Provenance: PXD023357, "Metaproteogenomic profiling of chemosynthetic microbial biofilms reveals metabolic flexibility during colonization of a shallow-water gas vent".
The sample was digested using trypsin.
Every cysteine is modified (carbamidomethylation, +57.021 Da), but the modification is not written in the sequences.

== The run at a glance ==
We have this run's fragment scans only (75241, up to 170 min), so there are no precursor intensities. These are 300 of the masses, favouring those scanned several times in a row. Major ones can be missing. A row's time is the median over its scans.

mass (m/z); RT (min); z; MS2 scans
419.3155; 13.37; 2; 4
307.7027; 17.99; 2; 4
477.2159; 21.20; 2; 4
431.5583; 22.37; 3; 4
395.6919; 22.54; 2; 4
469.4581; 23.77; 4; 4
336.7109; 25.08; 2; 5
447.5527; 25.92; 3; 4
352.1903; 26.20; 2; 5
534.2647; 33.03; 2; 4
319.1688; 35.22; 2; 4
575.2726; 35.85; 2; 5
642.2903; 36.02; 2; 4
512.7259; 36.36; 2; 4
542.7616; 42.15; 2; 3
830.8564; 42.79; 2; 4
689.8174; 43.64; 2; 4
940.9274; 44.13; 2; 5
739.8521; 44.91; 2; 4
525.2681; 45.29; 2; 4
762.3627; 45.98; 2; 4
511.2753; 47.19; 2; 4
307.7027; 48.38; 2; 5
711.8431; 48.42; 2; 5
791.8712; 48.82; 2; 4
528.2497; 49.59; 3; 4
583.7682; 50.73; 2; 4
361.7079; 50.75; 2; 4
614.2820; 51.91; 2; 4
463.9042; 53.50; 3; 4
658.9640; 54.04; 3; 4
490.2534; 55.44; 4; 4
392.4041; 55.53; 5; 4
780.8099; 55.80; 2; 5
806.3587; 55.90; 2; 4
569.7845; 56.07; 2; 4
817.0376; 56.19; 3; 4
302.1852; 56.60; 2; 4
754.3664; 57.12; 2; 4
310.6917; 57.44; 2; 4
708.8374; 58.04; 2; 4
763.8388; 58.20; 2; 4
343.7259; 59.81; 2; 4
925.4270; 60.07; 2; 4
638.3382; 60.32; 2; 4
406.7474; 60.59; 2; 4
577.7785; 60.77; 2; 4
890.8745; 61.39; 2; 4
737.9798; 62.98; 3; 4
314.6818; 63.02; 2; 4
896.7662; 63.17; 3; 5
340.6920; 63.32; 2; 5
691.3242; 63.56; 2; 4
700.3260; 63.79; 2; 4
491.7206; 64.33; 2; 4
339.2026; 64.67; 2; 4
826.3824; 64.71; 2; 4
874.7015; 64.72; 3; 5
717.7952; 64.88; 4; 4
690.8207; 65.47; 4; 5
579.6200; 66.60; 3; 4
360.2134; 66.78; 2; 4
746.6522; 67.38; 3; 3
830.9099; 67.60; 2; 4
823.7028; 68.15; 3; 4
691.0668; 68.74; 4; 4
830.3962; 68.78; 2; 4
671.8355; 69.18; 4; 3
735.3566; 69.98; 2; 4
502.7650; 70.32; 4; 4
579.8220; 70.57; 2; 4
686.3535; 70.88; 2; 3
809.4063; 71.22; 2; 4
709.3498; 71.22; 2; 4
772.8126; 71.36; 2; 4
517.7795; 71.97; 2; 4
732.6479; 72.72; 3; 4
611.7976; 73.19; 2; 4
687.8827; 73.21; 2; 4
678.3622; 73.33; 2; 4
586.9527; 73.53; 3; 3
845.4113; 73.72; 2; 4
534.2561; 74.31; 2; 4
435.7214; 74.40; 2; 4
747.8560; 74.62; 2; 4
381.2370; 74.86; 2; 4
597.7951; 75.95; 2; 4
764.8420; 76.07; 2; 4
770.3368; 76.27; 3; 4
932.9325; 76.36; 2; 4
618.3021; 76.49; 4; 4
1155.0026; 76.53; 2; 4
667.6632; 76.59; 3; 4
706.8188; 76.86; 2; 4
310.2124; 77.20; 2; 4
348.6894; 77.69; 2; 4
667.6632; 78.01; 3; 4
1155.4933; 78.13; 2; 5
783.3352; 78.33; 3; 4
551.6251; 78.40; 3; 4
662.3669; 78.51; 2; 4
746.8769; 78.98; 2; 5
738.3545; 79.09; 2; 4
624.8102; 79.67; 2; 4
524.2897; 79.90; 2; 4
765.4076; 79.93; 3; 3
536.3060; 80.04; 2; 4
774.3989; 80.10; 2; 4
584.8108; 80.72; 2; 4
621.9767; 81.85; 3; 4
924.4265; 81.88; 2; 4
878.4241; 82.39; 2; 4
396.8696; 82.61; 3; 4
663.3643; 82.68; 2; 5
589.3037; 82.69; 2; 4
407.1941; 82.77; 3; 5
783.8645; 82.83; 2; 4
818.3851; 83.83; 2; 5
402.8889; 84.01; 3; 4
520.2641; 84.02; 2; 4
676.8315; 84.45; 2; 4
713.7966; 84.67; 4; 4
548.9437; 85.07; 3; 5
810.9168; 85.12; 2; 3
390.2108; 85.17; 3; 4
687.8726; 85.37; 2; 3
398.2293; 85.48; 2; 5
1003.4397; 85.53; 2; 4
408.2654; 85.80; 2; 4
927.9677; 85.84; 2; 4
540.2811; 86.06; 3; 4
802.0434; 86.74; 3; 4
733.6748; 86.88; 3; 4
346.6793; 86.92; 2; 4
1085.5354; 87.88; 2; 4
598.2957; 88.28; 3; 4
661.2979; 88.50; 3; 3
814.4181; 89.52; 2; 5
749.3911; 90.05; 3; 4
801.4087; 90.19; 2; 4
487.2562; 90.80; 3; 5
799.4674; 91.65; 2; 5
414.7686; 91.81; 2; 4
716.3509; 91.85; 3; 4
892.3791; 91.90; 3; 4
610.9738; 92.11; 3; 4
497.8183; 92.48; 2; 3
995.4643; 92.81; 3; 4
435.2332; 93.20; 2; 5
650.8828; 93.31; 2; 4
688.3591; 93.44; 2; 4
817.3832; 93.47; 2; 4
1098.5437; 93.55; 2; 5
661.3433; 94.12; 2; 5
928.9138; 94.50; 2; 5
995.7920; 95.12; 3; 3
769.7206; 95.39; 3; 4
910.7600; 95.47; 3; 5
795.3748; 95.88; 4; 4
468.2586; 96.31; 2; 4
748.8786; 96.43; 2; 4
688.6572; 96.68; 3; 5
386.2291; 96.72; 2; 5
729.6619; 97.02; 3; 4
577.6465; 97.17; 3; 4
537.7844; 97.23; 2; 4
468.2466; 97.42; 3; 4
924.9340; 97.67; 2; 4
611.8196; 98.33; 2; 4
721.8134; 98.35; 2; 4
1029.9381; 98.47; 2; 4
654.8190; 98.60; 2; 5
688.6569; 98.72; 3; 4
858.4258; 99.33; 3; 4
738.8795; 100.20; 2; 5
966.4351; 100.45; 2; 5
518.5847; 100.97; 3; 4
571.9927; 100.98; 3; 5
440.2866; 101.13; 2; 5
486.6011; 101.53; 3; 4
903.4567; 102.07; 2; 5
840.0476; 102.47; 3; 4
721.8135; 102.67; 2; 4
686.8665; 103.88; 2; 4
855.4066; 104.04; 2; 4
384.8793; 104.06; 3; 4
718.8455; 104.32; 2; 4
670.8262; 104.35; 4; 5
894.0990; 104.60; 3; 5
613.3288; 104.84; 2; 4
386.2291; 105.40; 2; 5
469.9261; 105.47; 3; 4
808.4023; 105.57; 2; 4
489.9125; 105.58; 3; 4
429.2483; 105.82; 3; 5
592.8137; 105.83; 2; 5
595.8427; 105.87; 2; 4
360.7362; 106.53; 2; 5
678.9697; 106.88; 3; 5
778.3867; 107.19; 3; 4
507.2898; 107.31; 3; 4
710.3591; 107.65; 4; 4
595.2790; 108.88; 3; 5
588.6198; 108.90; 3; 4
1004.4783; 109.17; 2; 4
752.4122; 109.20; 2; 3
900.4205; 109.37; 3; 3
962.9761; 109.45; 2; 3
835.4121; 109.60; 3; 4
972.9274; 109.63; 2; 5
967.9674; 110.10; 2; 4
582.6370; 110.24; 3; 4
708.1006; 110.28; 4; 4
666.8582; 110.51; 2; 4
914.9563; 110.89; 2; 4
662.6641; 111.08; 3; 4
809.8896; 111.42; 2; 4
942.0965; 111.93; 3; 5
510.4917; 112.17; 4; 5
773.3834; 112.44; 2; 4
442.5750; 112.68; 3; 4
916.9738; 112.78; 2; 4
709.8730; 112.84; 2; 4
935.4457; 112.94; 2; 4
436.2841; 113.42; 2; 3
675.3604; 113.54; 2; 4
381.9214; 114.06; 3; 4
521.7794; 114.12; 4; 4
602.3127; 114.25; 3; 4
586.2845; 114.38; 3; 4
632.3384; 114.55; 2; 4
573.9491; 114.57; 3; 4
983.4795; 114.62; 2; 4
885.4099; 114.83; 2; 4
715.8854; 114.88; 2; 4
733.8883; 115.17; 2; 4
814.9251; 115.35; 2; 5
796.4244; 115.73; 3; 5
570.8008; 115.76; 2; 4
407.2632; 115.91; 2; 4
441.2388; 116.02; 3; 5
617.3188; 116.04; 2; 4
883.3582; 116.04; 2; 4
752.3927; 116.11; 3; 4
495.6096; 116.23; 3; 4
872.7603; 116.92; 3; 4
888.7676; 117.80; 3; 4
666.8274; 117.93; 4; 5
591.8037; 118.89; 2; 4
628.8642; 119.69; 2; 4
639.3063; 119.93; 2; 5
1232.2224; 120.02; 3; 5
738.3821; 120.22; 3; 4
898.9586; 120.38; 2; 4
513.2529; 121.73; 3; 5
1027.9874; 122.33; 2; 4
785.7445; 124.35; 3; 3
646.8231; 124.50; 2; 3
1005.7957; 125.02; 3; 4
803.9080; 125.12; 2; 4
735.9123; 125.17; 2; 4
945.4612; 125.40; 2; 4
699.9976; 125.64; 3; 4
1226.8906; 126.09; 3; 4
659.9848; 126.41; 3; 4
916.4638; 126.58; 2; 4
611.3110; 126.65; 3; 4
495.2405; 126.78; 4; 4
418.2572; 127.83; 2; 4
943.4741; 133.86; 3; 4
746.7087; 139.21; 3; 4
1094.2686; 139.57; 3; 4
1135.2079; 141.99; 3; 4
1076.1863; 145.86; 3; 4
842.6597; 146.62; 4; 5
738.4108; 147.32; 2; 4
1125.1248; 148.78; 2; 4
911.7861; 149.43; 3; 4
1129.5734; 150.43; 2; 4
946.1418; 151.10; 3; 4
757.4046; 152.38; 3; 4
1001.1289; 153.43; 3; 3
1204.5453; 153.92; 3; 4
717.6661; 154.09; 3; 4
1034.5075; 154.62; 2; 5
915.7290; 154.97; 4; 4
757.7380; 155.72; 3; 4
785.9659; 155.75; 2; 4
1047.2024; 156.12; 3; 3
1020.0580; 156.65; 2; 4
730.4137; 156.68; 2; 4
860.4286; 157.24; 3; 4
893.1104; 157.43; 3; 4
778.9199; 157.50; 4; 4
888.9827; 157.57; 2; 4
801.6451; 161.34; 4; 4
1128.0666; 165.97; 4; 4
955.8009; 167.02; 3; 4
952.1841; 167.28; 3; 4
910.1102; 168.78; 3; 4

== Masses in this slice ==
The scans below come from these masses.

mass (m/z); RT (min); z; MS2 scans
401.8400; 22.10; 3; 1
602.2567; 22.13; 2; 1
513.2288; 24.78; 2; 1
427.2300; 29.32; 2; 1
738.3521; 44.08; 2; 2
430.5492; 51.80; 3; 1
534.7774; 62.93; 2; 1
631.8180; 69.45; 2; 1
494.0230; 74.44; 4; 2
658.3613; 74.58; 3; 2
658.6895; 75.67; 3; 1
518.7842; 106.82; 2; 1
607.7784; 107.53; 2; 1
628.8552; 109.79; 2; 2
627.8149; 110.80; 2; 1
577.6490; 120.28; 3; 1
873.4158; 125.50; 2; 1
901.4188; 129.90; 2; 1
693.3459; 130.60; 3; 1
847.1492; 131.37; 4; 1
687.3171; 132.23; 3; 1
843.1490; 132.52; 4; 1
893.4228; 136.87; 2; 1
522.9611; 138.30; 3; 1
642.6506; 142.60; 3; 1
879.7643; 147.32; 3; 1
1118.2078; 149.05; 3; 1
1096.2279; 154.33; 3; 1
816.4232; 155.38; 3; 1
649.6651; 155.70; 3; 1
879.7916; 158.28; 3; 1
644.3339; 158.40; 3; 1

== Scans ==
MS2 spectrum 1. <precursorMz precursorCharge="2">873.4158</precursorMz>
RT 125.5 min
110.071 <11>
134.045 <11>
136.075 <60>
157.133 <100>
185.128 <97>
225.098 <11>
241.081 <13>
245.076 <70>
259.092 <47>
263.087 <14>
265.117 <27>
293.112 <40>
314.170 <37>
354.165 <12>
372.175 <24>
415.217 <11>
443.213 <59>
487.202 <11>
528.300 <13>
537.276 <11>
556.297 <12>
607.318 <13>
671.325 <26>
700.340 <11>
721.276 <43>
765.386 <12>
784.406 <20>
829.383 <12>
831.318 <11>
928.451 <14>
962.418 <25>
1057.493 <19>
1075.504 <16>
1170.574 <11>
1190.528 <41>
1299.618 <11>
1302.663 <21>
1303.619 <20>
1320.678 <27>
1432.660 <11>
Ions assigned: 134.045 (y(1)), 263.087 (y(2)), 721.276 (y(6)), 962.418 (y(8)), 1075.504 (y(9)), 1190.528 (y(10)), 1303.619 (y(11)), 1432.660 (y(12)), 185.128 (b(2)), 314.170 (b(3)), 443.213 (b(4)), 556.297 (b(5)), 671.325 (b(6)), 784.406 (b(7)), 1320.678 (b(12)), 245.076 (y(2)-H2O), 831.318 (y(7)-H2O), 1057.493 (y(9)-H2O), 829.383 (y(14)-NH3^2+), 1302.663 (b(12)-H2O), 157.133 (a(2)), 415.217 (a(4)), 528.300 (a(5)), 225.098 (internal HS), 241.081 (internal EE-H2O), 259.092 (internal EE), 265.117 (internal YE-CO), 293.112 (internal YE), 354.165 (internal LEE-H2O), 372.175 (internal LEE), 487.202 (internal EEID), 110.071 (immonium H), 136.075 (immonium Y)
Proposed sequence: ALEEIDILQHSAYED
Reliability: confident

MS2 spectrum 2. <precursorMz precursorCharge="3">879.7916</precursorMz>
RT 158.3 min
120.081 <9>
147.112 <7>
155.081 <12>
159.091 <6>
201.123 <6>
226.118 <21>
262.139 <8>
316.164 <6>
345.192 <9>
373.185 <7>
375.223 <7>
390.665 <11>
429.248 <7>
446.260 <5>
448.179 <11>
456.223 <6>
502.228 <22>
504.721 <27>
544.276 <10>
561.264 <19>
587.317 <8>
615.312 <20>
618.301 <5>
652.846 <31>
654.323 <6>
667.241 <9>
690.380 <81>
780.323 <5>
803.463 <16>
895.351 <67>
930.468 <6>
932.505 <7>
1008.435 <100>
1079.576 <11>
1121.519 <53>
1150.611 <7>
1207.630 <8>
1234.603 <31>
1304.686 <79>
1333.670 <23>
Ions assigned: 147.112 (y(1)), 262.139 (y(2)), 375.223 (y(3)), 446.260 (y(4)), 690.380 (y(6)), 932.505 (y(8)), 1079.576 (y(9)), 1150.611 (y(10)), 1207.630 (y(11)), 1304.686 (y(12)), 652.846 (y(12)^2+), 667.241 (b(7)), 780.323 (b(8)), 390.665 (b(8)^2+), 895.351 (b(9)), 448.179 (b(9)^2+), 1008.435 (b(10)), 504.721 (b(10)^2+), 1121.519 (b(11)), 561.264 (b(11)^2+), 1234.603 (b(12)), 1333.670 (b(13)), 155.081 (internal PG), 226.118 (internal PGA), 316.164 (internal PFA), 373.185 (internal PGAF), 429.248 (internal PFAL), 544.276 (internal PFALD), 615.312 (internal PGAFE(me)V), 120.081 (immonium F)
Proposed sequence: HGGNADDLDLILVPGAFE(me)VPFALDK
Reliability: tentative

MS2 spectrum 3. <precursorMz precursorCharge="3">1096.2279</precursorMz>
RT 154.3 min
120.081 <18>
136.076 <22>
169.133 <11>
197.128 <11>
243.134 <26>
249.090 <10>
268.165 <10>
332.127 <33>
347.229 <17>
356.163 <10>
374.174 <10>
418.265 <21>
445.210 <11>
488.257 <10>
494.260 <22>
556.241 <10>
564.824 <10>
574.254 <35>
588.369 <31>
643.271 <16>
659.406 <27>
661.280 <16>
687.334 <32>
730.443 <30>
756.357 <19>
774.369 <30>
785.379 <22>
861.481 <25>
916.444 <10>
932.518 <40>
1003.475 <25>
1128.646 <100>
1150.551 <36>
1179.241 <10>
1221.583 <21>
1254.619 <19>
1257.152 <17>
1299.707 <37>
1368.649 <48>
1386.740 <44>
Ions assigned: 347.229 (y(3)), 418.265 (y(4)), 588.369 (y(6)), 659.406 (y(7)), 730.443 (y(8)), 861.481 (y(9)), 932.518 (y(10)), 1128.646 (y(12)), 564.824 (y(12)^2+), 1299.707 (y(14)), 1386.740 (y(15)), 1257.152 (y(26)^2+), 243.134 (b(2)), 374.174 (b(3)), 445.210 (b(4)), 574.254 (b(5)), 687.334 (b(6)), 774.369 (b(7)), 356.163 (b(3)-H2O), 556.241 (b(5)-H2O), 756.357 (b(7)-H2O), 169.133 (internal PV-CO), 197.128 (internal PV), 268.165 (internal GPI), 332.127 (internal MAE), 494.260 (internal PEGPI), 136.076 (immonium Y)
Proposed sequence: EIMAELSPEGPIYQAGTLSGNPVAMAAGLASLK
Reliability: confident

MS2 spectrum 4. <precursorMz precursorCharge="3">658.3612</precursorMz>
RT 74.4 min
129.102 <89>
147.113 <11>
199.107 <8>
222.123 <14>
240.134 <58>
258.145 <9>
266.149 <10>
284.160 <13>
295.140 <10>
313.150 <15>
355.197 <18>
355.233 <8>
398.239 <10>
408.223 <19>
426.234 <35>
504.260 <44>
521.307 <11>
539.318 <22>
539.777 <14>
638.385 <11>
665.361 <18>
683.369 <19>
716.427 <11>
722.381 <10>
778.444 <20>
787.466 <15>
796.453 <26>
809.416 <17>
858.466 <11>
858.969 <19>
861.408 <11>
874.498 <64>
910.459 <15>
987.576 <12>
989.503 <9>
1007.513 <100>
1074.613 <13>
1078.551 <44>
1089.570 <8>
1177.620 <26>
Ions assigned: 147.113 (y(1)), 665.361 (y(5)), 722.381 (y(6)), 809.416 (y(7)), 910.459 (y(8)), 1007.513 (y(9)), 504.260 (y(9)^2+), 1078.551 (y(10)), 539.777 (y(10)^2+), 1177.620 (y(11)), 858.466 (y(17)^2+), 258.145 (b(2)), 355.197 (b(3)), 683.369 (b(7)), 796.453 (b(8)), 129.102 (y(1)-H2O), 989.503 (y(9)-H2O), 240.134 (b(2)-H2O), 778.444 (b(8)-H2O), 199.107 (internal PT), 266.149 (internal PSV-H2O), 284.160 (internal PSV), 355.233 (internal VAAI), 426.234 (internal PSVAA), 539.318 (internal PSVAAI), 858.969 (y(17)^2+ iso1)
Proposed sequence: EKPSVAAIVAPTSGNKFEK
Reliability: confident

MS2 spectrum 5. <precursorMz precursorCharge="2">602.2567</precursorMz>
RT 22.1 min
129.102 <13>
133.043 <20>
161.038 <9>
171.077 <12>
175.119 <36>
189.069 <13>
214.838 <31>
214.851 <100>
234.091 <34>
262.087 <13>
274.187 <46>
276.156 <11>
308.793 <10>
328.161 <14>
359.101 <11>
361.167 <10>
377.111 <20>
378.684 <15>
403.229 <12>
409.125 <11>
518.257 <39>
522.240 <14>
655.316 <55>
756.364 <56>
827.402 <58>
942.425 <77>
Ions assigned: 175.119 (y(1)), 274.187 (y(2)), 403.229 (y(3)), 518.257 (y(4)), 655.316 (y(5)), 328.161 (y(5)^2+), 756.364 (y(6)), 378.684 (y(6)^2+), 827.402 (y(7)), 942.425 (y(8)), 522.240 (y(9)^2+), 262.087 (b(2)), 377.111 (b(3)), 359.101 (b(3)-H2O), 133.043 (a(1)), 234.091 (a(2))
Proposed sequence: CTDATHDEVR
Reliability: confident

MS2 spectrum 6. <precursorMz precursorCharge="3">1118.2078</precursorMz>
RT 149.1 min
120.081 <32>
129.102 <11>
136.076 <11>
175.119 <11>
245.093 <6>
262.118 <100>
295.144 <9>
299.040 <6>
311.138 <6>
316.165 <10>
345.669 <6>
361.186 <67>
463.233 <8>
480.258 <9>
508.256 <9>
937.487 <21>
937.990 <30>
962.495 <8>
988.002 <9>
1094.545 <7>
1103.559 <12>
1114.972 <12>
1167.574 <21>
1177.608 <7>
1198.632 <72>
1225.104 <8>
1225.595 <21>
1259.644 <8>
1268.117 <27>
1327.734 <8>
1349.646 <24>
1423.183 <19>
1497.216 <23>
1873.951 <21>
Ions assigned: 175.119 (y(1)), 1198.632 (y(10)), 1873.951 (y(16)), 937.487 (y(16)^2+), 988.002 (y(17)^2+), 1167.574 (y(20)^2+), 1268.117 (y(22)^2+), 1349.646 (y(23)^2+), 1423.183 (y(24)^2+), 262.118 (b(2)), 361.186 (b(3)), 508.256 (b(4)), 1094.545 (y(19)-NH3^2+), 245.093 (b(2)-NH3), 480.258 (a(4)), 295.144 (internal FF), 311.138 (internal FY), 316.165 (internal PAF), 120.081 (immonium F), 136.076 (immonium Y), 937.990 (y(16)^2+ iso1)
Proposed sequence: FNVFFYSNEETTPAFTMKPVEVEVIEER
Reliability: fairly confident

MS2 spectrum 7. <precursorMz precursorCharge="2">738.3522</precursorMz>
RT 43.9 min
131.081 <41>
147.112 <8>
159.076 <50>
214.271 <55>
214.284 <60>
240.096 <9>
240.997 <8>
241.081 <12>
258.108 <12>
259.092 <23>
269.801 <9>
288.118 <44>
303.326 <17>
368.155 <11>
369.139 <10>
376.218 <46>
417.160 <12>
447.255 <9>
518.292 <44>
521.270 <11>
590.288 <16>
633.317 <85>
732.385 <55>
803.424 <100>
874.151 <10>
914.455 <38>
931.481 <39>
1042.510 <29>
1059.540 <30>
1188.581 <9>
Ions assigned: 147.112 (y(1)), 633.317 (y(6)), 1059.540 (y(10)), 1188.581 (y(11)), 159.076 (b(2)), 288.118 (b(3)), 417.160 (b(4)), 1042.510 (y(10)-NH3), 521.270 (y(10)-H2O^2+), 131.081 (a(2))
Proposed sequence: ASEENVVNGDGEKK
Reliability: leaning

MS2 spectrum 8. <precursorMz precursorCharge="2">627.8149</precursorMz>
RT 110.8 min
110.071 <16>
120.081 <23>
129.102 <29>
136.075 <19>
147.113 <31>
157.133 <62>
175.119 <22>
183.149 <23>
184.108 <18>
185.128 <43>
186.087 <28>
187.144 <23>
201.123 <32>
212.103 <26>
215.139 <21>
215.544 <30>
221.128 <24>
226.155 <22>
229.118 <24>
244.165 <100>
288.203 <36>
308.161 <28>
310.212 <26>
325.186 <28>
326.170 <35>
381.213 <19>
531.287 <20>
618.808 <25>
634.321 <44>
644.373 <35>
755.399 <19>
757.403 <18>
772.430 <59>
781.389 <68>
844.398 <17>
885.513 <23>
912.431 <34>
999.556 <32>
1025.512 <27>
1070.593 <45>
Ions assigned: 147.113 (y(1)), 244.165 (y(2)), 634.321 (y(6)), 781.389 (y(7)), 912.431 (y(8)), 1025.512 (y(9)), 129.102 (y(1)-H2O), 226.155 (y(2)-H2O), 212.103 (b(2)-H2O), 325.186 (b(3)-H2O), 326.170 (b(3)-NH3), 618.808 (prec-H2O^2+), 120.081 (immonium F)
Proposed sequence: QTLMFSATMPK
Reliability: confident

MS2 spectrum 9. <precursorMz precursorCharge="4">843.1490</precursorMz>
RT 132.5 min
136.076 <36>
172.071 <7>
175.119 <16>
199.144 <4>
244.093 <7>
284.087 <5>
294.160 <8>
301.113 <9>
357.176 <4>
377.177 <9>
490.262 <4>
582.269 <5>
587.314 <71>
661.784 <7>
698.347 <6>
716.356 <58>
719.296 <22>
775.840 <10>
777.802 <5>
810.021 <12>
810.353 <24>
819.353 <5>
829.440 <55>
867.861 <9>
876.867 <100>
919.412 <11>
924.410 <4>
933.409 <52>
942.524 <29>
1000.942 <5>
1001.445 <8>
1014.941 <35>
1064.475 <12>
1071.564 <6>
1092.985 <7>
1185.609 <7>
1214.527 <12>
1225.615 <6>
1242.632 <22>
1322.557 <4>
Ions assigned: 175.119 (y(1)), 377.177 (y(3)), 490.262 (y(4)), 587.314 (y(5)), 294.160 (y(5)^2+), 716.356 (y(6)), 829.440 (y(7)), 942.524 (y(8)), 1071.564 (y(9)), 1185.609 (y(10)), 1242.632 (y(11)), 775.840 (b(14)^2+), 819.353 (b(15)^2+), 876.867 (b(16)^2+), 933.409 (b(17)^2+), 1014.941 (b(18)^2+), 1064.475 (b(19)^2+), 1092.985 (b(20)^2+), 1214.527 (b(22)^2+), 810.021 (b(22)^3+), 698.347 (y(6)-H2O), 810.353 (b(15)-H2O^2+), 867.861 (b(16)-H2O^2+), 924.410 (b(17)-H2O^2+), 172.071 (internal GN), 244.093 (internal NE), 301.113 (internal GNE), 357.176 (internal NEL), 136.076 (immonium Y)
Proposed sequence: VIMHDCGTHEGVDVSDIYVGNELIEPLSDR
Reliability: confident

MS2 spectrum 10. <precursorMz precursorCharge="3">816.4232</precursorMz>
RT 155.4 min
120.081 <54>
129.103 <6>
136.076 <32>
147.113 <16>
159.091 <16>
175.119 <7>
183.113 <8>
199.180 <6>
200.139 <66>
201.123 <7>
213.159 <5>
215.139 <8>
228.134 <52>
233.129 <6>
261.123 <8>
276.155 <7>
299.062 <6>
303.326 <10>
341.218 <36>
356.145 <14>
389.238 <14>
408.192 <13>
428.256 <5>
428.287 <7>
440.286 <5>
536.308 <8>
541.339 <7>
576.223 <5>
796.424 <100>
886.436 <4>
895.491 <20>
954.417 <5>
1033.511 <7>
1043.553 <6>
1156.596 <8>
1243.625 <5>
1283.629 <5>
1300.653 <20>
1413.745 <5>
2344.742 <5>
Ions assigned: 147.113 (y(1)), 276.155 (y(2)), 389.238 (y(3)), 536.308 (y(4)), 796.424 (y(6)), 895.491 (y(7)), 1156.596 (y(9)), 1243.625 (y(10)), 1300.653 (y(11)), 1413.745 (y(12)), 228.134 (b(2)), 341.218 (b(3)), 440.286 (b(4)), 541.339 (b(5)), 886.436 (b(9)), 1033.511 (b(10)), 129.103 (y(1)-H2O), 1283.629 (y(11)-NH3), 200.139 (a(2)), 183.113 (internal VT-H2O), 201.123 (internal VT), 213.159 (internal LV), 233.129 (internal PY-CO), 261.123 (internal PY), 408.192 (internal PYF), 120.081 (immonium F), 136.076 (immonium Y)
Proposed sequence: NILVTGCAGFIGSNFVPYFLEK at M+1
Reliability: confident

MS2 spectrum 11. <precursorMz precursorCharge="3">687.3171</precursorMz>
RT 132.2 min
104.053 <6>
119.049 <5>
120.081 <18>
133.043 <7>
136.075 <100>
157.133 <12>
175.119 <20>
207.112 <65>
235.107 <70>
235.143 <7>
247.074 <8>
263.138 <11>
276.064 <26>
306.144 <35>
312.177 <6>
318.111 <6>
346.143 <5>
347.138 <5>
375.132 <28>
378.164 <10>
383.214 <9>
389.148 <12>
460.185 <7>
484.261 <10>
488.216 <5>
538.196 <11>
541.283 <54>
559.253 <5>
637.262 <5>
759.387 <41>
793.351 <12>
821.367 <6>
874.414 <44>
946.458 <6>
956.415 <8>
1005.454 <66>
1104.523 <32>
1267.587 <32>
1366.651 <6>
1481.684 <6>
Ions assigned: 175.119 (y(1)), 312.177 (y(2)), 383.214 (y(3)), 484.261 (y(4)), 541.283 (y(5)), 759.387 (y(7)), 874.414 (y(8)), 1005.454 (y(9)), 1104.523 (y(10)), 1267.587 (y(11)), 1366.651 (y(12)), 1481.684 (y(13)), 235.107 (b(2)), 306.144 (b(3)), 793.351 (b(7)), 956.415 (b(8)), 207.112 (a(2)), 235.143 (internal VY-CO), 247.074 (internal MD), 263.138 (internal VY), 276.064 (internal CD), 318.111 (internal MDA), 346.143 (internal VMD), 375.132 (internal CDV), 378.164 (internal DVY), 389.148 (internal LCD), 460.185 (internal ALCD), 488.216 (internal LCDV), 538.196 (internal CDVY), 104.053 (immonium M), 120.081 (immonium F), 133.043 (immonium C(cam)), 136.075 (immonium Y)
Proposed sequence: YAALCDVYVMDAFGTAHR
Reliability: confident

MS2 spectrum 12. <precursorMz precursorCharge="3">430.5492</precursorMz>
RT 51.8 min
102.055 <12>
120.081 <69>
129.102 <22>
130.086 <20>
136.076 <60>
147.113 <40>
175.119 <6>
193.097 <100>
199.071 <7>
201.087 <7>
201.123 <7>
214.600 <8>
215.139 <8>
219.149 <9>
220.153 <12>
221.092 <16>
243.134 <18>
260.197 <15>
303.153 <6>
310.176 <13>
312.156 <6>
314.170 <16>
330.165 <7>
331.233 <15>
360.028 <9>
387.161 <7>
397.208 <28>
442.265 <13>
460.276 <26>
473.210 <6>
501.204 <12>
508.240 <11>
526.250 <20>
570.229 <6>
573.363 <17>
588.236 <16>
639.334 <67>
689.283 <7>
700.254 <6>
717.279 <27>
Ions assigned: 147.113 (y(1)), 260.197 (y(2)), 331.233 (y(3)), 460.276 (y(4)), 573.363 (y(5)), 387.161 (b(3)), 501.204 (b(4)), 588.236 (b(5)), 717.279 (b(6)), 129.102 (y(1)-H2O), 130.086 (y(1)-NH3), 442.265 (y(4)-H2O), 570.229 (b(5)-H2O), 700.254 (b(6)-NH3), 473.210 (a(4)), 689.283 (a(6)), 312.156 (internal SEI-H2O), 314.170 (internal IEA), 330.165 (internal SEI), 102.055 (immonium E)
Proposed sequence: DDRNSEIEALK
Reliability: confident

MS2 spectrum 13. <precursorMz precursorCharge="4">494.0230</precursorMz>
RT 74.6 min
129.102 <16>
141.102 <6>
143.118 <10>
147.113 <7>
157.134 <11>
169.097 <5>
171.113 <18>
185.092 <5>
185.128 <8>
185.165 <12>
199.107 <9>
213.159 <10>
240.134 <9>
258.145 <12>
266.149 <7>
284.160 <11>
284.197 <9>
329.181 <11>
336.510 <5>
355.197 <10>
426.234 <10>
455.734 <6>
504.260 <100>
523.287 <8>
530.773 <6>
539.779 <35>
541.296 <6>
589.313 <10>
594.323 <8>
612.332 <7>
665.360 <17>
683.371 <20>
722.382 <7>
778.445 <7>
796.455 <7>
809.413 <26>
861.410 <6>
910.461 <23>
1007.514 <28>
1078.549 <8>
The same neutral mass as scan 4, in a different charge state and at about the same time. The peaks in common include that scan's y(5), y(6), y(7), y(8), y(9), y(9)^2+, y(10) and y(10)^2+.
Ions assigned: 147.113 (y(1)), 665.360 (y(5)), 722.382 (y(6)), 809.413 (y(7)), 910.461 (y(8)), 455.734 (y(8)^2+), 1007.514 (y(9)), 504.260 (y(9)^2+), 336.510 (y(9)^3+), 1078.549 (y(10)), 539.779 (y(10)^2+), 589.313 (y(11)^2+), 258.145 (b(2)), 355.197 (b(3)), 541.296 (b(5)), 612.332 (b(6)), 683.371 (b(7)), 796.455 (b(8)), 129.102 (y(1)-H2O), 530.773 (y(10)-H2O^2+), 240.134 (b(2)-H2O), 169.097 (b(3)-H2O^2+), 523.287 (b(5)-H2O), 594.323 (b(6)-H2O), 778.445 (b(8)-H2O), 143.118 (internal VA-CO), 157.134 (internal AI-CO), 171.113 (internal VA), 185.092 (internal PS), 185.128 (internal AI), 185.165 (internal IV-CO), 199.107 (internal PT), 213.159 (internal IV), 266.149 (internal PSV-H2O), 284.160 (internal PSV), 284.197 (internal AIV), 329.181 (internal SVAA), 426.234 (internal PSVAA)
Proposed sequence: EKPSVAAIVAPTSGNKFEK
Reliability: confident

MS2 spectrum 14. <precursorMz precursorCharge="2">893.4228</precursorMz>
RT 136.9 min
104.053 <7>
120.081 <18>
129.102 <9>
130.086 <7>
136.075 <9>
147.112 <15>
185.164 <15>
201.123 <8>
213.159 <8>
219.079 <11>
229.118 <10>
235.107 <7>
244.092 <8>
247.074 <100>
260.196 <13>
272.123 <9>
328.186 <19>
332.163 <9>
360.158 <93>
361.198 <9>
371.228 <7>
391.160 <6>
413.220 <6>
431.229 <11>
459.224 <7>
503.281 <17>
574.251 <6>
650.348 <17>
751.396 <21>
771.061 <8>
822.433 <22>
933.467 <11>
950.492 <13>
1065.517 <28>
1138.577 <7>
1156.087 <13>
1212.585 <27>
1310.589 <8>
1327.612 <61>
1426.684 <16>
Ions assigned: 147.112 (y(1)), 260.196 (y(2)), 503.281 (y(4)), 650.348 (y(5)), 751.396 (y(6)), 822.433 (y(7)), 950.492 (y(8)), 1065.517 (y(9)), 1212.585 (y(10)), 1327.612 (y(11)), 1426.684 (y(12)), 247.074 (b(2)), 360.158 (b(3)), 459.224 (b(4)), 574.251 (b(5)), 129.102 (y(1)-H2O), 130.086 (y(1)-NH3), 371.228 (y(3)-H2O), 933.467 (y(8)-NH3), 1310.589 (y(11)-NH3), 219.079 (a(2)), 332.163 (a(3)), 431.229 (a(4)), 185.164 (internal LV-CO), 201.123 (internal DL-CO), 213.159 (internal LV), 229.118 (internal DL), 244.092 (internal DQ), 328.186 (internal DLV), 391.160 (internal FDQ), 104.053 (immonium M), 120.081 (immonium F)
Proposed sequence: MDLVDFDQATFNEIK
Reliability: confident

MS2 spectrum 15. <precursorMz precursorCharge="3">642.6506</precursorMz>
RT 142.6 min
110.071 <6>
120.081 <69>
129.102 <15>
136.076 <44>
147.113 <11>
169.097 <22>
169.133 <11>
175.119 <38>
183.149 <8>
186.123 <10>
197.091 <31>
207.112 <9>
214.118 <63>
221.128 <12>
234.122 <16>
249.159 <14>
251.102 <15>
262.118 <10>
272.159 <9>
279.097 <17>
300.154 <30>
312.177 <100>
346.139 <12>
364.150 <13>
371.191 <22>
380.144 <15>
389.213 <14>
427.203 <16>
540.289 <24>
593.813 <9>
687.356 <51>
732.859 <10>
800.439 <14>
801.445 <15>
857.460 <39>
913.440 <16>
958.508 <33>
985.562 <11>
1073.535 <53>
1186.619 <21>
Ions assigned: 175.119 (y(1)), 312.177 (y(2)), 427.203 (y(3)), 540.289 (y(4)), 687.356 (y(5)), 800.439 (y(6)), 857.460 (y(7)), 958.508 (y(8)), 1073.535 (y(9)), 1186.619 (y(10)), 593.813 (y(10)^2+), 732.859 (y(12)^2+), 214.118 (b(2)), 197.091 (b(2)-NH3), 186.123 (a(2)), 234.122 (internal NF-CO), 251.102 (internal DY-CO), 262.118 (internal NF), 272.159 (internal TGI), 279.097 (internal DY), 346.139 (internal FTD-H2O), 364.150 (internal FTD), 380.144 (internal TDY), 110.071 (immonium H), 120.081 (immonium F), 136.076 (immonium Y)
Proposed sequence: VNFTDYLDTGIFLDHR
Reliability: confident

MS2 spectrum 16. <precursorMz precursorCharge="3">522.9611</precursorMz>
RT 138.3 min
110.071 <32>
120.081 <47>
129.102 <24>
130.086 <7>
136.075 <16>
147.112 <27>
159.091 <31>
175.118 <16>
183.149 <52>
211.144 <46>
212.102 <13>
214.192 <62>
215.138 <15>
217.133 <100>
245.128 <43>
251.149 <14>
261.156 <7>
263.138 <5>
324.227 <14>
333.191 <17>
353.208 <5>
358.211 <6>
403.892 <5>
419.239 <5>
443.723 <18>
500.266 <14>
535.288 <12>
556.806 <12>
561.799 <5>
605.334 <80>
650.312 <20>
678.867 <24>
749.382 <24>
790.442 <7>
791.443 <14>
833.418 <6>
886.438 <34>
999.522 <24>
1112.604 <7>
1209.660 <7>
Ions assigned: 147.112 (y(1)), 333.191 (y(2)), 535.288 (y(4)), 650.312 (y(5)), 749.382 (y(6)), 886.438 (y(7)), 443.723 (y(7)^2+), 999.522 (y(8)), 500.266 (y(8)^2+), 1112.604 (y(9)), 556.806 (y(9)^2+), 1209.660 (y(10)), 605.334 (y(10)^2+), 403.892 (y(10)^3+), 678.867 (y(11)^2+), 211.144 (b(2)), 358.211 (b(3)), 129.102 (y(1)-H2O), 130.086 (y(1)-NH3), 183.149 (a(2)), 217.133 (internal PF-CO), 245.128 (internal PF), 251.149 (internal LH), 324.227 (internal PLL), 110.071 (immonium H), 120.081 (immonium F), 159.091 (immonium W)
Proposed sequence: LPFPLLHVDTTWK
Reliability: confident

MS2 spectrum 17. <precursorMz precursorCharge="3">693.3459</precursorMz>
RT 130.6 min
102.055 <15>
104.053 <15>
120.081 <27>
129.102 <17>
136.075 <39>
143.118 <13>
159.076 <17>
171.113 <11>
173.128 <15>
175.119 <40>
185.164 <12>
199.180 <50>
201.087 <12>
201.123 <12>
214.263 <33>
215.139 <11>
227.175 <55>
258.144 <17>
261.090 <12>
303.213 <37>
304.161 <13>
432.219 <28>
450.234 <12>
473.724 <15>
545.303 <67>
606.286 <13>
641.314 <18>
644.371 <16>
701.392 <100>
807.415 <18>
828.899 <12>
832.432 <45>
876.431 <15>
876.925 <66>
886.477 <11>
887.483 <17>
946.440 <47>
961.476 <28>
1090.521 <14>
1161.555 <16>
Ions assigned: 175.119 (y(1)), 304.161 (y(2)), 432.219 (y(3)), 545.303 (y(4)), 644.371 (y(5)), 701.392 (y(6)), 832.432 (y(7)), 961.476 (y(8)), 1090.521 (y(9)), 1161.555 (y(10)), 159.076 (b(2)), 258.144 (b(3)), 606.286 (b(6)), 143.118 (internal AV-CO), 171.113 (internal AV), 201.087 (internal AE), 215.139 (internal TL), 261.090 (internal EM), 641.314 (internal PTLAEE), 102.055 (immonium E), 104.053 (immonium M), 136.075 (immonium Y)
Proposed sequence: SAVGYQPTLAEEMGVLQER
Reliability: confident

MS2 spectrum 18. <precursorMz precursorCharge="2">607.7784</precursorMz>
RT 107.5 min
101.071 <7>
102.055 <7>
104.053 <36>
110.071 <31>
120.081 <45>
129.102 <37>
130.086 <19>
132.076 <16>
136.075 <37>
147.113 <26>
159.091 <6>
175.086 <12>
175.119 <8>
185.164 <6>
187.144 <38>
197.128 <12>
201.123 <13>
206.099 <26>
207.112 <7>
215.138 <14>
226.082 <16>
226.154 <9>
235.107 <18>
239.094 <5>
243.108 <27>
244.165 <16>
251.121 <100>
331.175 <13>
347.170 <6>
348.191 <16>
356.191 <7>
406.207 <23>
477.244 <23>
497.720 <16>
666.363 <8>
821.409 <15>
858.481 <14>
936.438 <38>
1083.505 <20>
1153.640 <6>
Ions assigned: 147.113 (y(1)), 406.207 (y(3)), 477.244 (y(4)), 821.409 (y(8)), 936.438 (y(9)), 1083.505 (y(10)), 129.102 (y(1)-H2O), 130.086 (y(1)-NH3), 331.175 (y(2)-H2O), 251.121 (a(2)), 201.123 (internal SI), 104.053 (immonium M), 120.081 (immonium F), 159.091 (immonium W)
Proposed sequence: MFDGSSIAGW(ox)K
Reliability: leaning

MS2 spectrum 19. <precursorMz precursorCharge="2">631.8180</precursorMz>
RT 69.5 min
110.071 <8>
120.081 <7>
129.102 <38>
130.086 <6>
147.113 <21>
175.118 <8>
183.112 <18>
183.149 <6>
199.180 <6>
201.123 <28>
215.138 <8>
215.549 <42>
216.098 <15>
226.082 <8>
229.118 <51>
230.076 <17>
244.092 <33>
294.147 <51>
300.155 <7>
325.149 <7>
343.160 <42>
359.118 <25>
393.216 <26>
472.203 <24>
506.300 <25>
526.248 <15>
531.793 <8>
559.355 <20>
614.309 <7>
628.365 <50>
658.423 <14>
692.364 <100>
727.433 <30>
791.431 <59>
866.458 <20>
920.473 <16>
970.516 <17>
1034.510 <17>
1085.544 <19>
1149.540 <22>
Ions assigned: 147.113 (y(1)), 294.147 (y(2)), 393.216 (y(3)), 506.300 (y(4)), 692.364 (y(6)), 791.431 (y(7)), 920.473 (y(8)), 1034.510 (y(9)), 1149.540 (y(10)), 229.118 (b(2)), 343.160 (b(3)), 472.203 (b(4)), 129.102 (y(1)-H2O), 130.086 (y(1)-NH3), 628.365 (y(6)-CH4SO), 727.433 (y(7)-CH4SO), 970.516 (y(9)-CH4SO), 1085.544 (y(10)-CH4SO), 325.149 (b(3)-H2O), 201.123 (a(2)), 216.098 (internal NE-CO), 226.082 (internal NE-H2O), 230.076 (internal DN), 244.092 (internal NE), 300.155 (internal GEI), 359.118 (internal DNE)
Proposed sequence: IDNEVGEIVM(ox)K
Reliability: confident

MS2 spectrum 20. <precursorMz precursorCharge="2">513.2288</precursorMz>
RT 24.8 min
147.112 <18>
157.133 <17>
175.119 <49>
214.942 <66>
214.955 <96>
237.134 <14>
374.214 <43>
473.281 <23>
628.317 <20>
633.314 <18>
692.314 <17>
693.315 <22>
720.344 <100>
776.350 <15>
Ions assigned: 175.119 (y(1)), 374.214 (y(4)), 473.281 (y(5)), 633.314 (y(6)), 720.344 (y(7))
Proposed sequence: TGM(ox)SCVGAAR
Reliability: confident

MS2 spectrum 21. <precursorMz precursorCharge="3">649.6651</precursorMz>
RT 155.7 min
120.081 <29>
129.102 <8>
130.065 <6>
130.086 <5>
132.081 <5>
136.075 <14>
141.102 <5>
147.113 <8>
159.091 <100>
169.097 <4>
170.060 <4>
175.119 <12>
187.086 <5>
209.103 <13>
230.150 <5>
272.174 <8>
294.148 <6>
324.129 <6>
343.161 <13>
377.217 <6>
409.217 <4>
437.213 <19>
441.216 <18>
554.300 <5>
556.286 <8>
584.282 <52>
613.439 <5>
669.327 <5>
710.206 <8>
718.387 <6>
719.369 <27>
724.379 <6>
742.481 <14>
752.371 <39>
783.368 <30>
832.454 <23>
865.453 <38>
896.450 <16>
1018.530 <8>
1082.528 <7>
Ions assigned: 147.113 (y(1)), 294.148 (y(2)), 441.216 (y(3)), 554.300 (y(4)), 669.327 (y(5)), 783.368 (y(6)), 896.450 (y(7)), 1082.528 (y(8)), 209.103 (b(2)), 324.129 (b(3)), 437.213 (b(4)), 584.282 (b(5)), 752.371 (b(7)), 865.453 (b(8)), 129.102 (y(1)-H2O), 130.086 (y(1)-NH3), 230.150 (y(2)-CH4SO), 377.217 (y(3)-CH4SO), 719.369 (y(6)-CH4SO), 832.454 (y(7)-CH4SO), 1018.530 (y(8)-CH4SO), 409.217 (a(4)), 556.286 (a(5)), 724.379 (a(7)), 141.102 (internal PA-CO), 169.097 (internal PA), 343.161 (internal LND), 120.081 (immonium F), 159.091 (immonium W)
Proposed sequence: AHDLFPALWLNDLFM(ox)K
Reliability: tentative
Alternatives: AHDLFPAIWLNDLFM(ox)K (tentative)

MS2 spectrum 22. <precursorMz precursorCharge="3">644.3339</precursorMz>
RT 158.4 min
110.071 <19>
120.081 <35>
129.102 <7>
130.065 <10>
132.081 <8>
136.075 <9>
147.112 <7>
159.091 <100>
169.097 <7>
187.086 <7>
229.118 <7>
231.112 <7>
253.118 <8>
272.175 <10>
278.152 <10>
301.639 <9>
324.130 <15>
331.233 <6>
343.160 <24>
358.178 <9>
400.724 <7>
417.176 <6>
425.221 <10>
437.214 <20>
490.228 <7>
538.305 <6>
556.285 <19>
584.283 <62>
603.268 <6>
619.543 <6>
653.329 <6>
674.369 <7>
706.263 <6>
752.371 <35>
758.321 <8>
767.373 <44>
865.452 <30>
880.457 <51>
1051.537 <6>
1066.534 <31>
Ions assigned: 147.112 (y(1)), 278.152 (y(2)), 425.221 (y(3)), 538.305 (y(4)), 653.329 (y(5)), 767.373 (y(6)), 880.457 (y(7)), 1066.534 (y(8)), 324.130 (b(3)), 437.214 (b(4)), 584.283 (b(5)), 752.371 (b(7)), 865.452 (b(8)), 1051.537 (b(9)), 129.102 (y(1)-H2O), 556.285 (a(5)), 169.097 (internal PA), 229.118 (internal DL), 343.160 (internal LND), 490.228 (internal NDLF), 110.071 (immonium H), 120.081 (immonium F), 159.091 (immonium W)
Proposed sequence: AHDLFPALWLNDLFMK
Reliability: tentative
Alternatives: AHDLFPAIWLNDLFMK (tentative)

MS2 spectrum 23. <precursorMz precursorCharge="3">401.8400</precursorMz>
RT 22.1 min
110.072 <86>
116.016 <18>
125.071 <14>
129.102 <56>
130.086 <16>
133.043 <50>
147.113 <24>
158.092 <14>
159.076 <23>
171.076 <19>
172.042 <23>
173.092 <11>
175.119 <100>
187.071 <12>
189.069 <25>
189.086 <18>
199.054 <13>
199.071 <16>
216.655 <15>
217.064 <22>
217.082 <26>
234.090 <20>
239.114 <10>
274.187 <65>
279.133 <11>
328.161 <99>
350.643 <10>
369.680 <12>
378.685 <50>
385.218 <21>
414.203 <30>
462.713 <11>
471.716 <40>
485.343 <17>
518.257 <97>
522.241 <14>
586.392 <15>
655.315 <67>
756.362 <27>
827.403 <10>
The same neutral mass as scan 5, at another charge and at about the same time. Shared peaks include that scan's y(2), y(4), y(5), y(5)^2+, y(6), y(6)^2+, y(7) and y(9)^2+.
Ions assigned: 175.119 (y(1)), 274.187 (y(2)), 518.257 (y(4)), 655.315 (y(5)), 328.161 (y(5)^2+), 756.362 (y(6)), 378.685 (y(6)^2+), 827.403 (y(7)), 414.203 (y(7)^2+), 471.716 (y(8)^2+), 522.241 (y(9)^2+), 158.092 (y(1)-NH3), 385.218 (y(3)-H2O), 369.680 (y(6)-H2O^2+), 462.713 (y(8)-H2O^2+), 133.043 (a(1)), 234.090 (a(2)), 159.076 (internal DA-CO), 173.092 (internal AT), 187.071 (internal DA), 189.086 (internal TD-CO), 199.071 (internal TD-H2O), 217.082 (internal TD), 239.114 (internal TH), 110.072 (immonium H)
Proposed sequence: CTDATHDEVR
Reliability: confident

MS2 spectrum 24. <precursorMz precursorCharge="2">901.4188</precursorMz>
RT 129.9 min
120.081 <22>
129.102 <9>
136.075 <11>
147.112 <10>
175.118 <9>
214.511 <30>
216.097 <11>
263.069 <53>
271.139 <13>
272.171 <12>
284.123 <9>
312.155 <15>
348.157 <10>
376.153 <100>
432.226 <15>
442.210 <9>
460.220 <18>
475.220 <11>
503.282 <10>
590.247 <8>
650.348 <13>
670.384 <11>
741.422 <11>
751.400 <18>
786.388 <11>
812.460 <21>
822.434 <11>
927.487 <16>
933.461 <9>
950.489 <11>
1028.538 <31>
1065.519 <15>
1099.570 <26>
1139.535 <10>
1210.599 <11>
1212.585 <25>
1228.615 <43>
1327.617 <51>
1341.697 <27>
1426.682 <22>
Against scan 14, this peptide measures about 15.99 Da heavier. Shared peaks include scan 14's y(5), y(6), y(7), y(8), y(9), y(10), y(11) and y(12). Shifted by that mass: scan 14's b(2) to 263.069, b(3) to 376.153, b(4) to 475.220, b(5) to 590.247.
Ions assigned: 147.112 (y(1)), 503.282 (y(4)), 650.348 (y(5)), 751.400 (y(6)), 822.434 (y(7)), 950.489 (y(8)), 1065.519 (y(9)), 1212.585 (y(10)), 1327.617 (y(11)), 1426.682 (y(12)), 263.069 (b(2)), 376.153 (b(3)), 475.220 (b(4)), 590.247 (b(5)), 129.102 (y(1)-H2O), 933.461 (y(8)-NH3), 312.155 (b(3)-CH4SO), 348.157 (a(3)), 120.081 (immonium F)
Proposed sequence: M(ox)DLVDFDQATFNEIK
Reliability: confident

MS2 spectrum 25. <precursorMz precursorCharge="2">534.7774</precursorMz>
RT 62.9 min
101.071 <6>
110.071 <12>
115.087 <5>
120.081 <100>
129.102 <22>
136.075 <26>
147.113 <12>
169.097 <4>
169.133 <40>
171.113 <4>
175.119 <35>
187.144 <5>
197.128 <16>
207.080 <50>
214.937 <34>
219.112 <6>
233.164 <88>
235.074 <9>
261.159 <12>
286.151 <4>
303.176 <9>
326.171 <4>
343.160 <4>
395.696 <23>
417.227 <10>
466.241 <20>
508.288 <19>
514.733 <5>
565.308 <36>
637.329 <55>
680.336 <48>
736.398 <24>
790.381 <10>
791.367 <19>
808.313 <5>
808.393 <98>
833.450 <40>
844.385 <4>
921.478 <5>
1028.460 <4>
Ions assigned: 175.119 (y(1)), 303.176 (y(2)), 466.241 (y(3)), 565.308 (y(4)), 680.336 (y(5)), 808.393 (y(6)), 921.478 (y(7)), 261.159 (b(2)), 286.151 (y(2)-NH3), 790.381 (y(6)-H2O), 791.367 (y(6)-NH3), 395.696 (y(6)-H2O^2+), 233.164 (a(2)), 343.160 (internal QDV), 101.071 (immonium Q), 120.081 (immonium F), 136.075 (immonium Y)
Proposed sequence: FIQDVYQR
Reliability: confident

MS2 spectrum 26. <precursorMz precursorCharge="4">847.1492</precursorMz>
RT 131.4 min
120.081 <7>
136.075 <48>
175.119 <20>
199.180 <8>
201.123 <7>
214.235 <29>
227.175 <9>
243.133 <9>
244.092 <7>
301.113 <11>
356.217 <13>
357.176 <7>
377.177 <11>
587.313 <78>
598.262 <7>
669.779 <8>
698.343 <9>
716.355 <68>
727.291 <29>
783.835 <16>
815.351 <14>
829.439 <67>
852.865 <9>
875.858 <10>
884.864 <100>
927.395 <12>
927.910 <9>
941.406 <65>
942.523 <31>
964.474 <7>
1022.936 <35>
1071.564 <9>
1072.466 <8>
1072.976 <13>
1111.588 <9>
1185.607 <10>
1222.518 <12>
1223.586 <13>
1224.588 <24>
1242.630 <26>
Relative to scan 9, this peptide measures about 16.00 Da heavier. Recurring here: scan 9's y(3), y(5), y(6), y(7), y(8), y(9), y(10) and y(11). Shifted by that mass, divided by the ion's charge: scan 9's b(14)^2+ to 783.835, b(16)^2+ to 884.864, b(17)^2+ to 941.406, b(18)^2+ to 1022.936, b(19)^2+ to 1072.466.
Ions assigned: 175.119 (y(1)), 377.177 (y(3)), 587.313 (y(5)), 716.355 (y(6)), 829.439 (y(7)), 942.523 (y(8)), 1071.564 (y(9)), 1185.607 (y(10)), 1242.630 (y(11)), 783.835 (b(14)^2+), 884.864 (b(16)^2+), 941.406 (b(17)^2+), 1022.936 (b(18)^2+), 1072.466 (b(19)^2+), 1222.518 (b(22)^2+), 815.351 (b(22)^3+), 698.343 (y(6)-H2O), 875.858 (b(16)-H2O^2+), 199.180 (internal LI-CO), 201.123 (internal LS), 227.175 (internal LI), 243.133 (internal EL), 244.092 (internal NE), 301.113 (internal GNE), 356.217 (internal ELI), 357.176 (internal NEL), 136.075 (immonium Y), 1072.976 (b(19)^2+ iso1)
Proposed sequence: VIM(ox)HDCGTHEGVDVSDIYVGNELIEPLSDR
Reliability: fairly confident

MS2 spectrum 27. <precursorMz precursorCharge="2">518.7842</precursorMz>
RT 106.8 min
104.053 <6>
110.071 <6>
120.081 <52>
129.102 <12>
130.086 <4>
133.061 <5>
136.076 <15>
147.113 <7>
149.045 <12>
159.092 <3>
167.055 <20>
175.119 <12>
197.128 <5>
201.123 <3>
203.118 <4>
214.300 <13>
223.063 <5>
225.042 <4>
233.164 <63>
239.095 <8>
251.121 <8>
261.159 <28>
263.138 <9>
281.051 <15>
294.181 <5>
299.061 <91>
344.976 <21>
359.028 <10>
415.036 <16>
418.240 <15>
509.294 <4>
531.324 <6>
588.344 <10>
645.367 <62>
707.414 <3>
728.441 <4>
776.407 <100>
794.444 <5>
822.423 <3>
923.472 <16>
Ions assigned: 175.119 (y(1)), 418.240 (y(4)), 531.324 (y(5)), 588.344 (y(6)), 645.367 (y(7)), 776.407 (y(8)), 923.472 (y(9)), 261.159 (b(2)), 233.164 (a(2)), 104.053 (immonium M), 120.081 (immonium F)
Proposed sequence: LFMGGIGSVR
Reliability: confident

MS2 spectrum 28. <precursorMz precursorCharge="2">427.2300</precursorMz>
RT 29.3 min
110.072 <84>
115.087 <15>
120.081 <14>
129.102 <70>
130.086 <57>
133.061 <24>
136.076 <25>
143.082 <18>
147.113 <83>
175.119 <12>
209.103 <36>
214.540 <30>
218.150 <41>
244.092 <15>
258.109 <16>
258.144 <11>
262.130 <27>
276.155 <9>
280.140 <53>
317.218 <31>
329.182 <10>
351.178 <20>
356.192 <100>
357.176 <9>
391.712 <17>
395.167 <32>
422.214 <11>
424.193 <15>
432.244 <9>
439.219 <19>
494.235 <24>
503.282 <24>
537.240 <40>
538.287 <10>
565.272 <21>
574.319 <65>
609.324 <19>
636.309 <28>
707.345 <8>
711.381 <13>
Ions assigned: 147.113 (y(1)), 218.150 (y(2)), 317.218 (y(3)), 432.244 (y(4)), 503.282 (y(5)), 574.319 (y(6)), 711.381 (y(7)), 356.192 (y(7)^2+), 391.712 (y(8)^2+), 143.082 (b(2)), 280.140 (b(3)), 351.178 (b(4)), 422.214 (b(5)), 537.240 (b(6)), 636.309 (b(7)), 707.345 (b(8)), 129.102 (y(1)-H2O), 130.086 (y(1)-NH3), 262.130 (b(3)-H2O), 115.087 (a(2)), 209.103 (internal AH), 258.109 (internal AAD), 357.176 (internal AADV), 395.167 (internal HAAD), 110.072 (immonium H)
Proposed sequence: AAHAADVAK
Reliability: confident

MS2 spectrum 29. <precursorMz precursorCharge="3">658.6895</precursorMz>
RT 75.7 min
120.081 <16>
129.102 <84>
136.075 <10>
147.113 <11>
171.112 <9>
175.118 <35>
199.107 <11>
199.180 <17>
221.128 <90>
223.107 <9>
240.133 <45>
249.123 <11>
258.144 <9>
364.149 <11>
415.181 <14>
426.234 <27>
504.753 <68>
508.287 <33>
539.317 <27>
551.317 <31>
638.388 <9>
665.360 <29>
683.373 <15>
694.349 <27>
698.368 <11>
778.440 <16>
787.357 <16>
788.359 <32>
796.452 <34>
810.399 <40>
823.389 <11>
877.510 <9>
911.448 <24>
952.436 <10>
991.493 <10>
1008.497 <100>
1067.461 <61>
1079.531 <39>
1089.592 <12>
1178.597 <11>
Compared with scan 13, this peptide measures about 0.98 Da heavier. Recurring here: that scan's b(2), b(7), b(8) and y(1). Shifted by that mass, divided by the ion's charge: that scan's y(7) to 810.399, y(8) to 911.448, y(9) to 1008.497, y(9)^2+ to 504.753, y(10) to 1079.531.
Ions assigned: 147.113 (y(1)), 551.317 (y(4)), 810.399 (y(7)), 911.448 (y(8)), 1008.497 (y(9)), 504.753 (y(9)^2+), 1079.531 (y(10)), 1178.597 (y(11)), 258.144 (b(2)), 683.373 (b(7)), 796.452 (b(8)), 129.102 (y(1)-H2O), 240.133 (b(2)-H2O), 665.360 (b(7)-H2O), 778.440 (b(8)-H2O), 877.510 (b(9)-H2O), 171.112 (internal VA), 199.107 (internal PT), 426.234 (internal PSVAA), 539.317 (internal PSVAAI), 120.081 (immonium F)
Proposed sequence: EKPSVAAIVAPTSGN(deam)KFEK
Reliability: confident

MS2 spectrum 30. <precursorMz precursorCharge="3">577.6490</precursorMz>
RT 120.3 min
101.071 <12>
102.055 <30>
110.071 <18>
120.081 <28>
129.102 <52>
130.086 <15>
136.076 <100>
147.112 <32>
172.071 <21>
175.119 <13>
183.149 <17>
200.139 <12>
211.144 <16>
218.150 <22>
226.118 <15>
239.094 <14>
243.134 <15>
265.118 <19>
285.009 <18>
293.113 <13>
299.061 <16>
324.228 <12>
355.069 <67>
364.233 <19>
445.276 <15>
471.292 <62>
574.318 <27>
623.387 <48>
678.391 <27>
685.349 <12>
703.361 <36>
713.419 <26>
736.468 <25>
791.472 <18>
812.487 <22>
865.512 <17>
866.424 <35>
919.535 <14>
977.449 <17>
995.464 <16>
Ions assigned: 147.112 (y(1)), 218.150 (y(2)), 445.276 (y(4)), 574.318 (y(5)), 703.361 (y(6)), 866.424 (y(7)), 995.464 (y(8)), 172.071 (b(2)), 623.387 (b(6)), 736.468 (b(7)), 865.512 (b(8)), 129.102 (y(1)-H2O), 130.086 (y(1)-NH3), 200.139 (y(2)-H2O), 685.349 (y(6)-H2O), 977.449 (y(8)-H2O), 183.149 (internal PL-CO), 211.144 (internal PL), 243.134 (internal LE), 265.118 (internal EY-CO), 293.113 (internal EY), 324.228 (internal PLL), 102.055 (immonium E), 136.076 (immonium Y)
Proposed sequence: GNLKPLLEYEENLAK
Reliability: confident
Probable co-eluting peptide: IIHISNLQVIEPQVK/3 at m/z 577.68, with 364.233 (b(3)), 471.292 (y(4)), 678.391 (b(6)), 713.419 (y(6)), 791.472 (b(7)), 812.487 (y(7)), 919.535 (b(8))

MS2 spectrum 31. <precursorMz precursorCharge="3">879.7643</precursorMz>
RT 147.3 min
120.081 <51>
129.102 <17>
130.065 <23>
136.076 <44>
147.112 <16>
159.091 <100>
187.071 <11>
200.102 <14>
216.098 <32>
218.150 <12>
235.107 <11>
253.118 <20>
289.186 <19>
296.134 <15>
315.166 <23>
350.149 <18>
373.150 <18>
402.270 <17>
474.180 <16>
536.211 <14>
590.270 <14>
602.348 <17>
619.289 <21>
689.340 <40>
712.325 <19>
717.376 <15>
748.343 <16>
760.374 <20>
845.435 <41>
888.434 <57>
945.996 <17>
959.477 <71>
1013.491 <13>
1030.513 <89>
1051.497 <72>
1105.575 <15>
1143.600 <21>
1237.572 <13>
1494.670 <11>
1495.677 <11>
Ions assigned: 147.112 (y(1)), 218.150 (y(2)), 289.186 (y(3)), 402.270 (y(4)), 602.348 (y(6)), 717.376 (y(7)), 845.435 (y(9)), 959.477 (y(10)), 1030.513 (y(11)), 1143.600 (y(12)), 296.134 (b(3)), 590.270 (b(5)), 689.340 (b(6)), 760.374 (b(7)), 888.434 (b(8)), 1051.497 (b(9)), 1237.572 (b(10)), 619.289 (b(10)^2+), 712.325 (b(12)^2+), 1494.670 (b(13)), 129.102 (y(1)-H2O), 1013.491 (y(11)-NH3), 187.071 (internal AD), 200.102 (internal AQ), 350.149 (internal YW), 373.150 (internal WAD), 536.211 (internal YWAD), 120.081 (immonium F), 136.076 (immonium Y), 159.091 (immonium W), 1495.677 (b(13) iso1)
Proposed sequence: ASHFFVAQYWADALANGADAELAAK
Reliability: confident

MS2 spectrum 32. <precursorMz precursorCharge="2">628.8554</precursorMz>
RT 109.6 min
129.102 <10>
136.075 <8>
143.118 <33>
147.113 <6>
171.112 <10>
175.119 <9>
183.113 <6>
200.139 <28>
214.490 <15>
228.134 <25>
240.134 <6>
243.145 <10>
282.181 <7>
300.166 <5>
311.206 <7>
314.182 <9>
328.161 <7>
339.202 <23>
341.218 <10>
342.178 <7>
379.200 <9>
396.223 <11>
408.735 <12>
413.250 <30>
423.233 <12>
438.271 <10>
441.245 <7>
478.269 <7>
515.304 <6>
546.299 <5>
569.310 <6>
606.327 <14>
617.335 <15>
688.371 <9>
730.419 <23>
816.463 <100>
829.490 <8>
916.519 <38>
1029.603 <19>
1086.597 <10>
Ions assigned: 147.113 (y(1)), 379.200 (y(3)), 478.269 (y(4)), 606.327 (y(6)), 816.463 (y(8)), 408.735 (y(8)^2+), 1086.597 (y(12)), 171.112 (b(2)), 228.134 (b(3)), 342.178 (b(5)), 441.245 (b(6)), 129.102 (y(1)-H2O), 423.233 (b(6)-H2O), 143.118 (a(2)), 200.139 (a(3)), 314.182 (a(5)), 413.250 (a(6)), 339.202 (internal PIGA), 341.218 (internal IGAV), 438.271 (internal PIGAV), 569.310 (internal PIGAVM)
Proposed sequence: GLGGGVPIGAVMTK
Reliability: confident

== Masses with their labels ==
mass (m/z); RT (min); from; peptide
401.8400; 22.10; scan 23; CTDATHDEVR
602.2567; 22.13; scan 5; CTDATHDEVR
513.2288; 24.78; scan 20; TGM(ox)SCVGAAR
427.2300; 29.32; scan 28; AAHAADVAK
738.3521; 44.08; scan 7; ASEENVVNGDGEKK (uncertain)
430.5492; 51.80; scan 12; DDRNSEIEALK
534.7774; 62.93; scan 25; FIQDVYQR
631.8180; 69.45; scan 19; IDNEVGEIVM(ox)K
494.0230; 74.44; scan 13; EKPSVAAIVAPTSGNKFEK
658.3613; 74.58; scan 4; EKPSVAAIVAPTSGNKFEK
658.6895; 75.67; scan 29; EKPSVAAIVAPTSGN(deam)KFEK
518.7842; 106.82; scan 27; LFMGGIGSVR
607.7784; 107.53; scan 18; MFDGSSIAGW(ox)K (uncertain)
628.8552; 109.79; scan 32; GLGGGVPIGAVMTK
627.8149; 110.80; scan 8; QTLMFSATMPK
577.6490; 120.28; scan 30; GNLKPLLEYEENLAK
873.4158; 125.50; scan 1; ALEEIDILQHSAYED
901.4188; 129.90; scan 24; M(ox)DLVDFDQATFNEIK
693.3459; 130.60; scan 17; SAVGYQPTLAEEMGVLQER
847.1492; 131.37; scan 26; VIM(ox)HDCGTHEGVDVSDIYVGNELIEPLSDR
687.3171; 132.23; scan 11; YAALCDVYVMDAFGTAHR
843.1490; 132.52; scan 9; VIMHDCGTHEGVDVSDIYVGNELIEPLSDR
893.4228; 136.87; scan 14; MDLVDFDQATFNEIK
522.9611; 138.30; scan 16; LPFPLLHVDTTWK
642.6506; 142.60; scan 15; VNFTDYLDTGIFLDHR
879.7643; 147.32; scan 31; ASHFFVAQYWADALANGADAELAAK
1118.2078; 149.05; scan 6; FNVFFYSNEETTPAFTMKPVEVEVIEER
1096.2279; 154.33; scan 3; EIMAELSPEGPIYQAGTLSGNPVAMAAGLASLK
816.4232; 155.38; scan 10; NILVTGCAGFIGSNFVPYFLEK at M+1
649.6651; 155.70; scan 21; AHDLFPALWLNDLFM(ox)K (I or L uncertain)
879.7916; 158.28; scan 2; HGGNADDLDLILVPGAFE(me)VPFALDK (only a guess)
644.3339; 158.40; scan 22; AHDLFPALWLNDLFMK (I or L uncertain)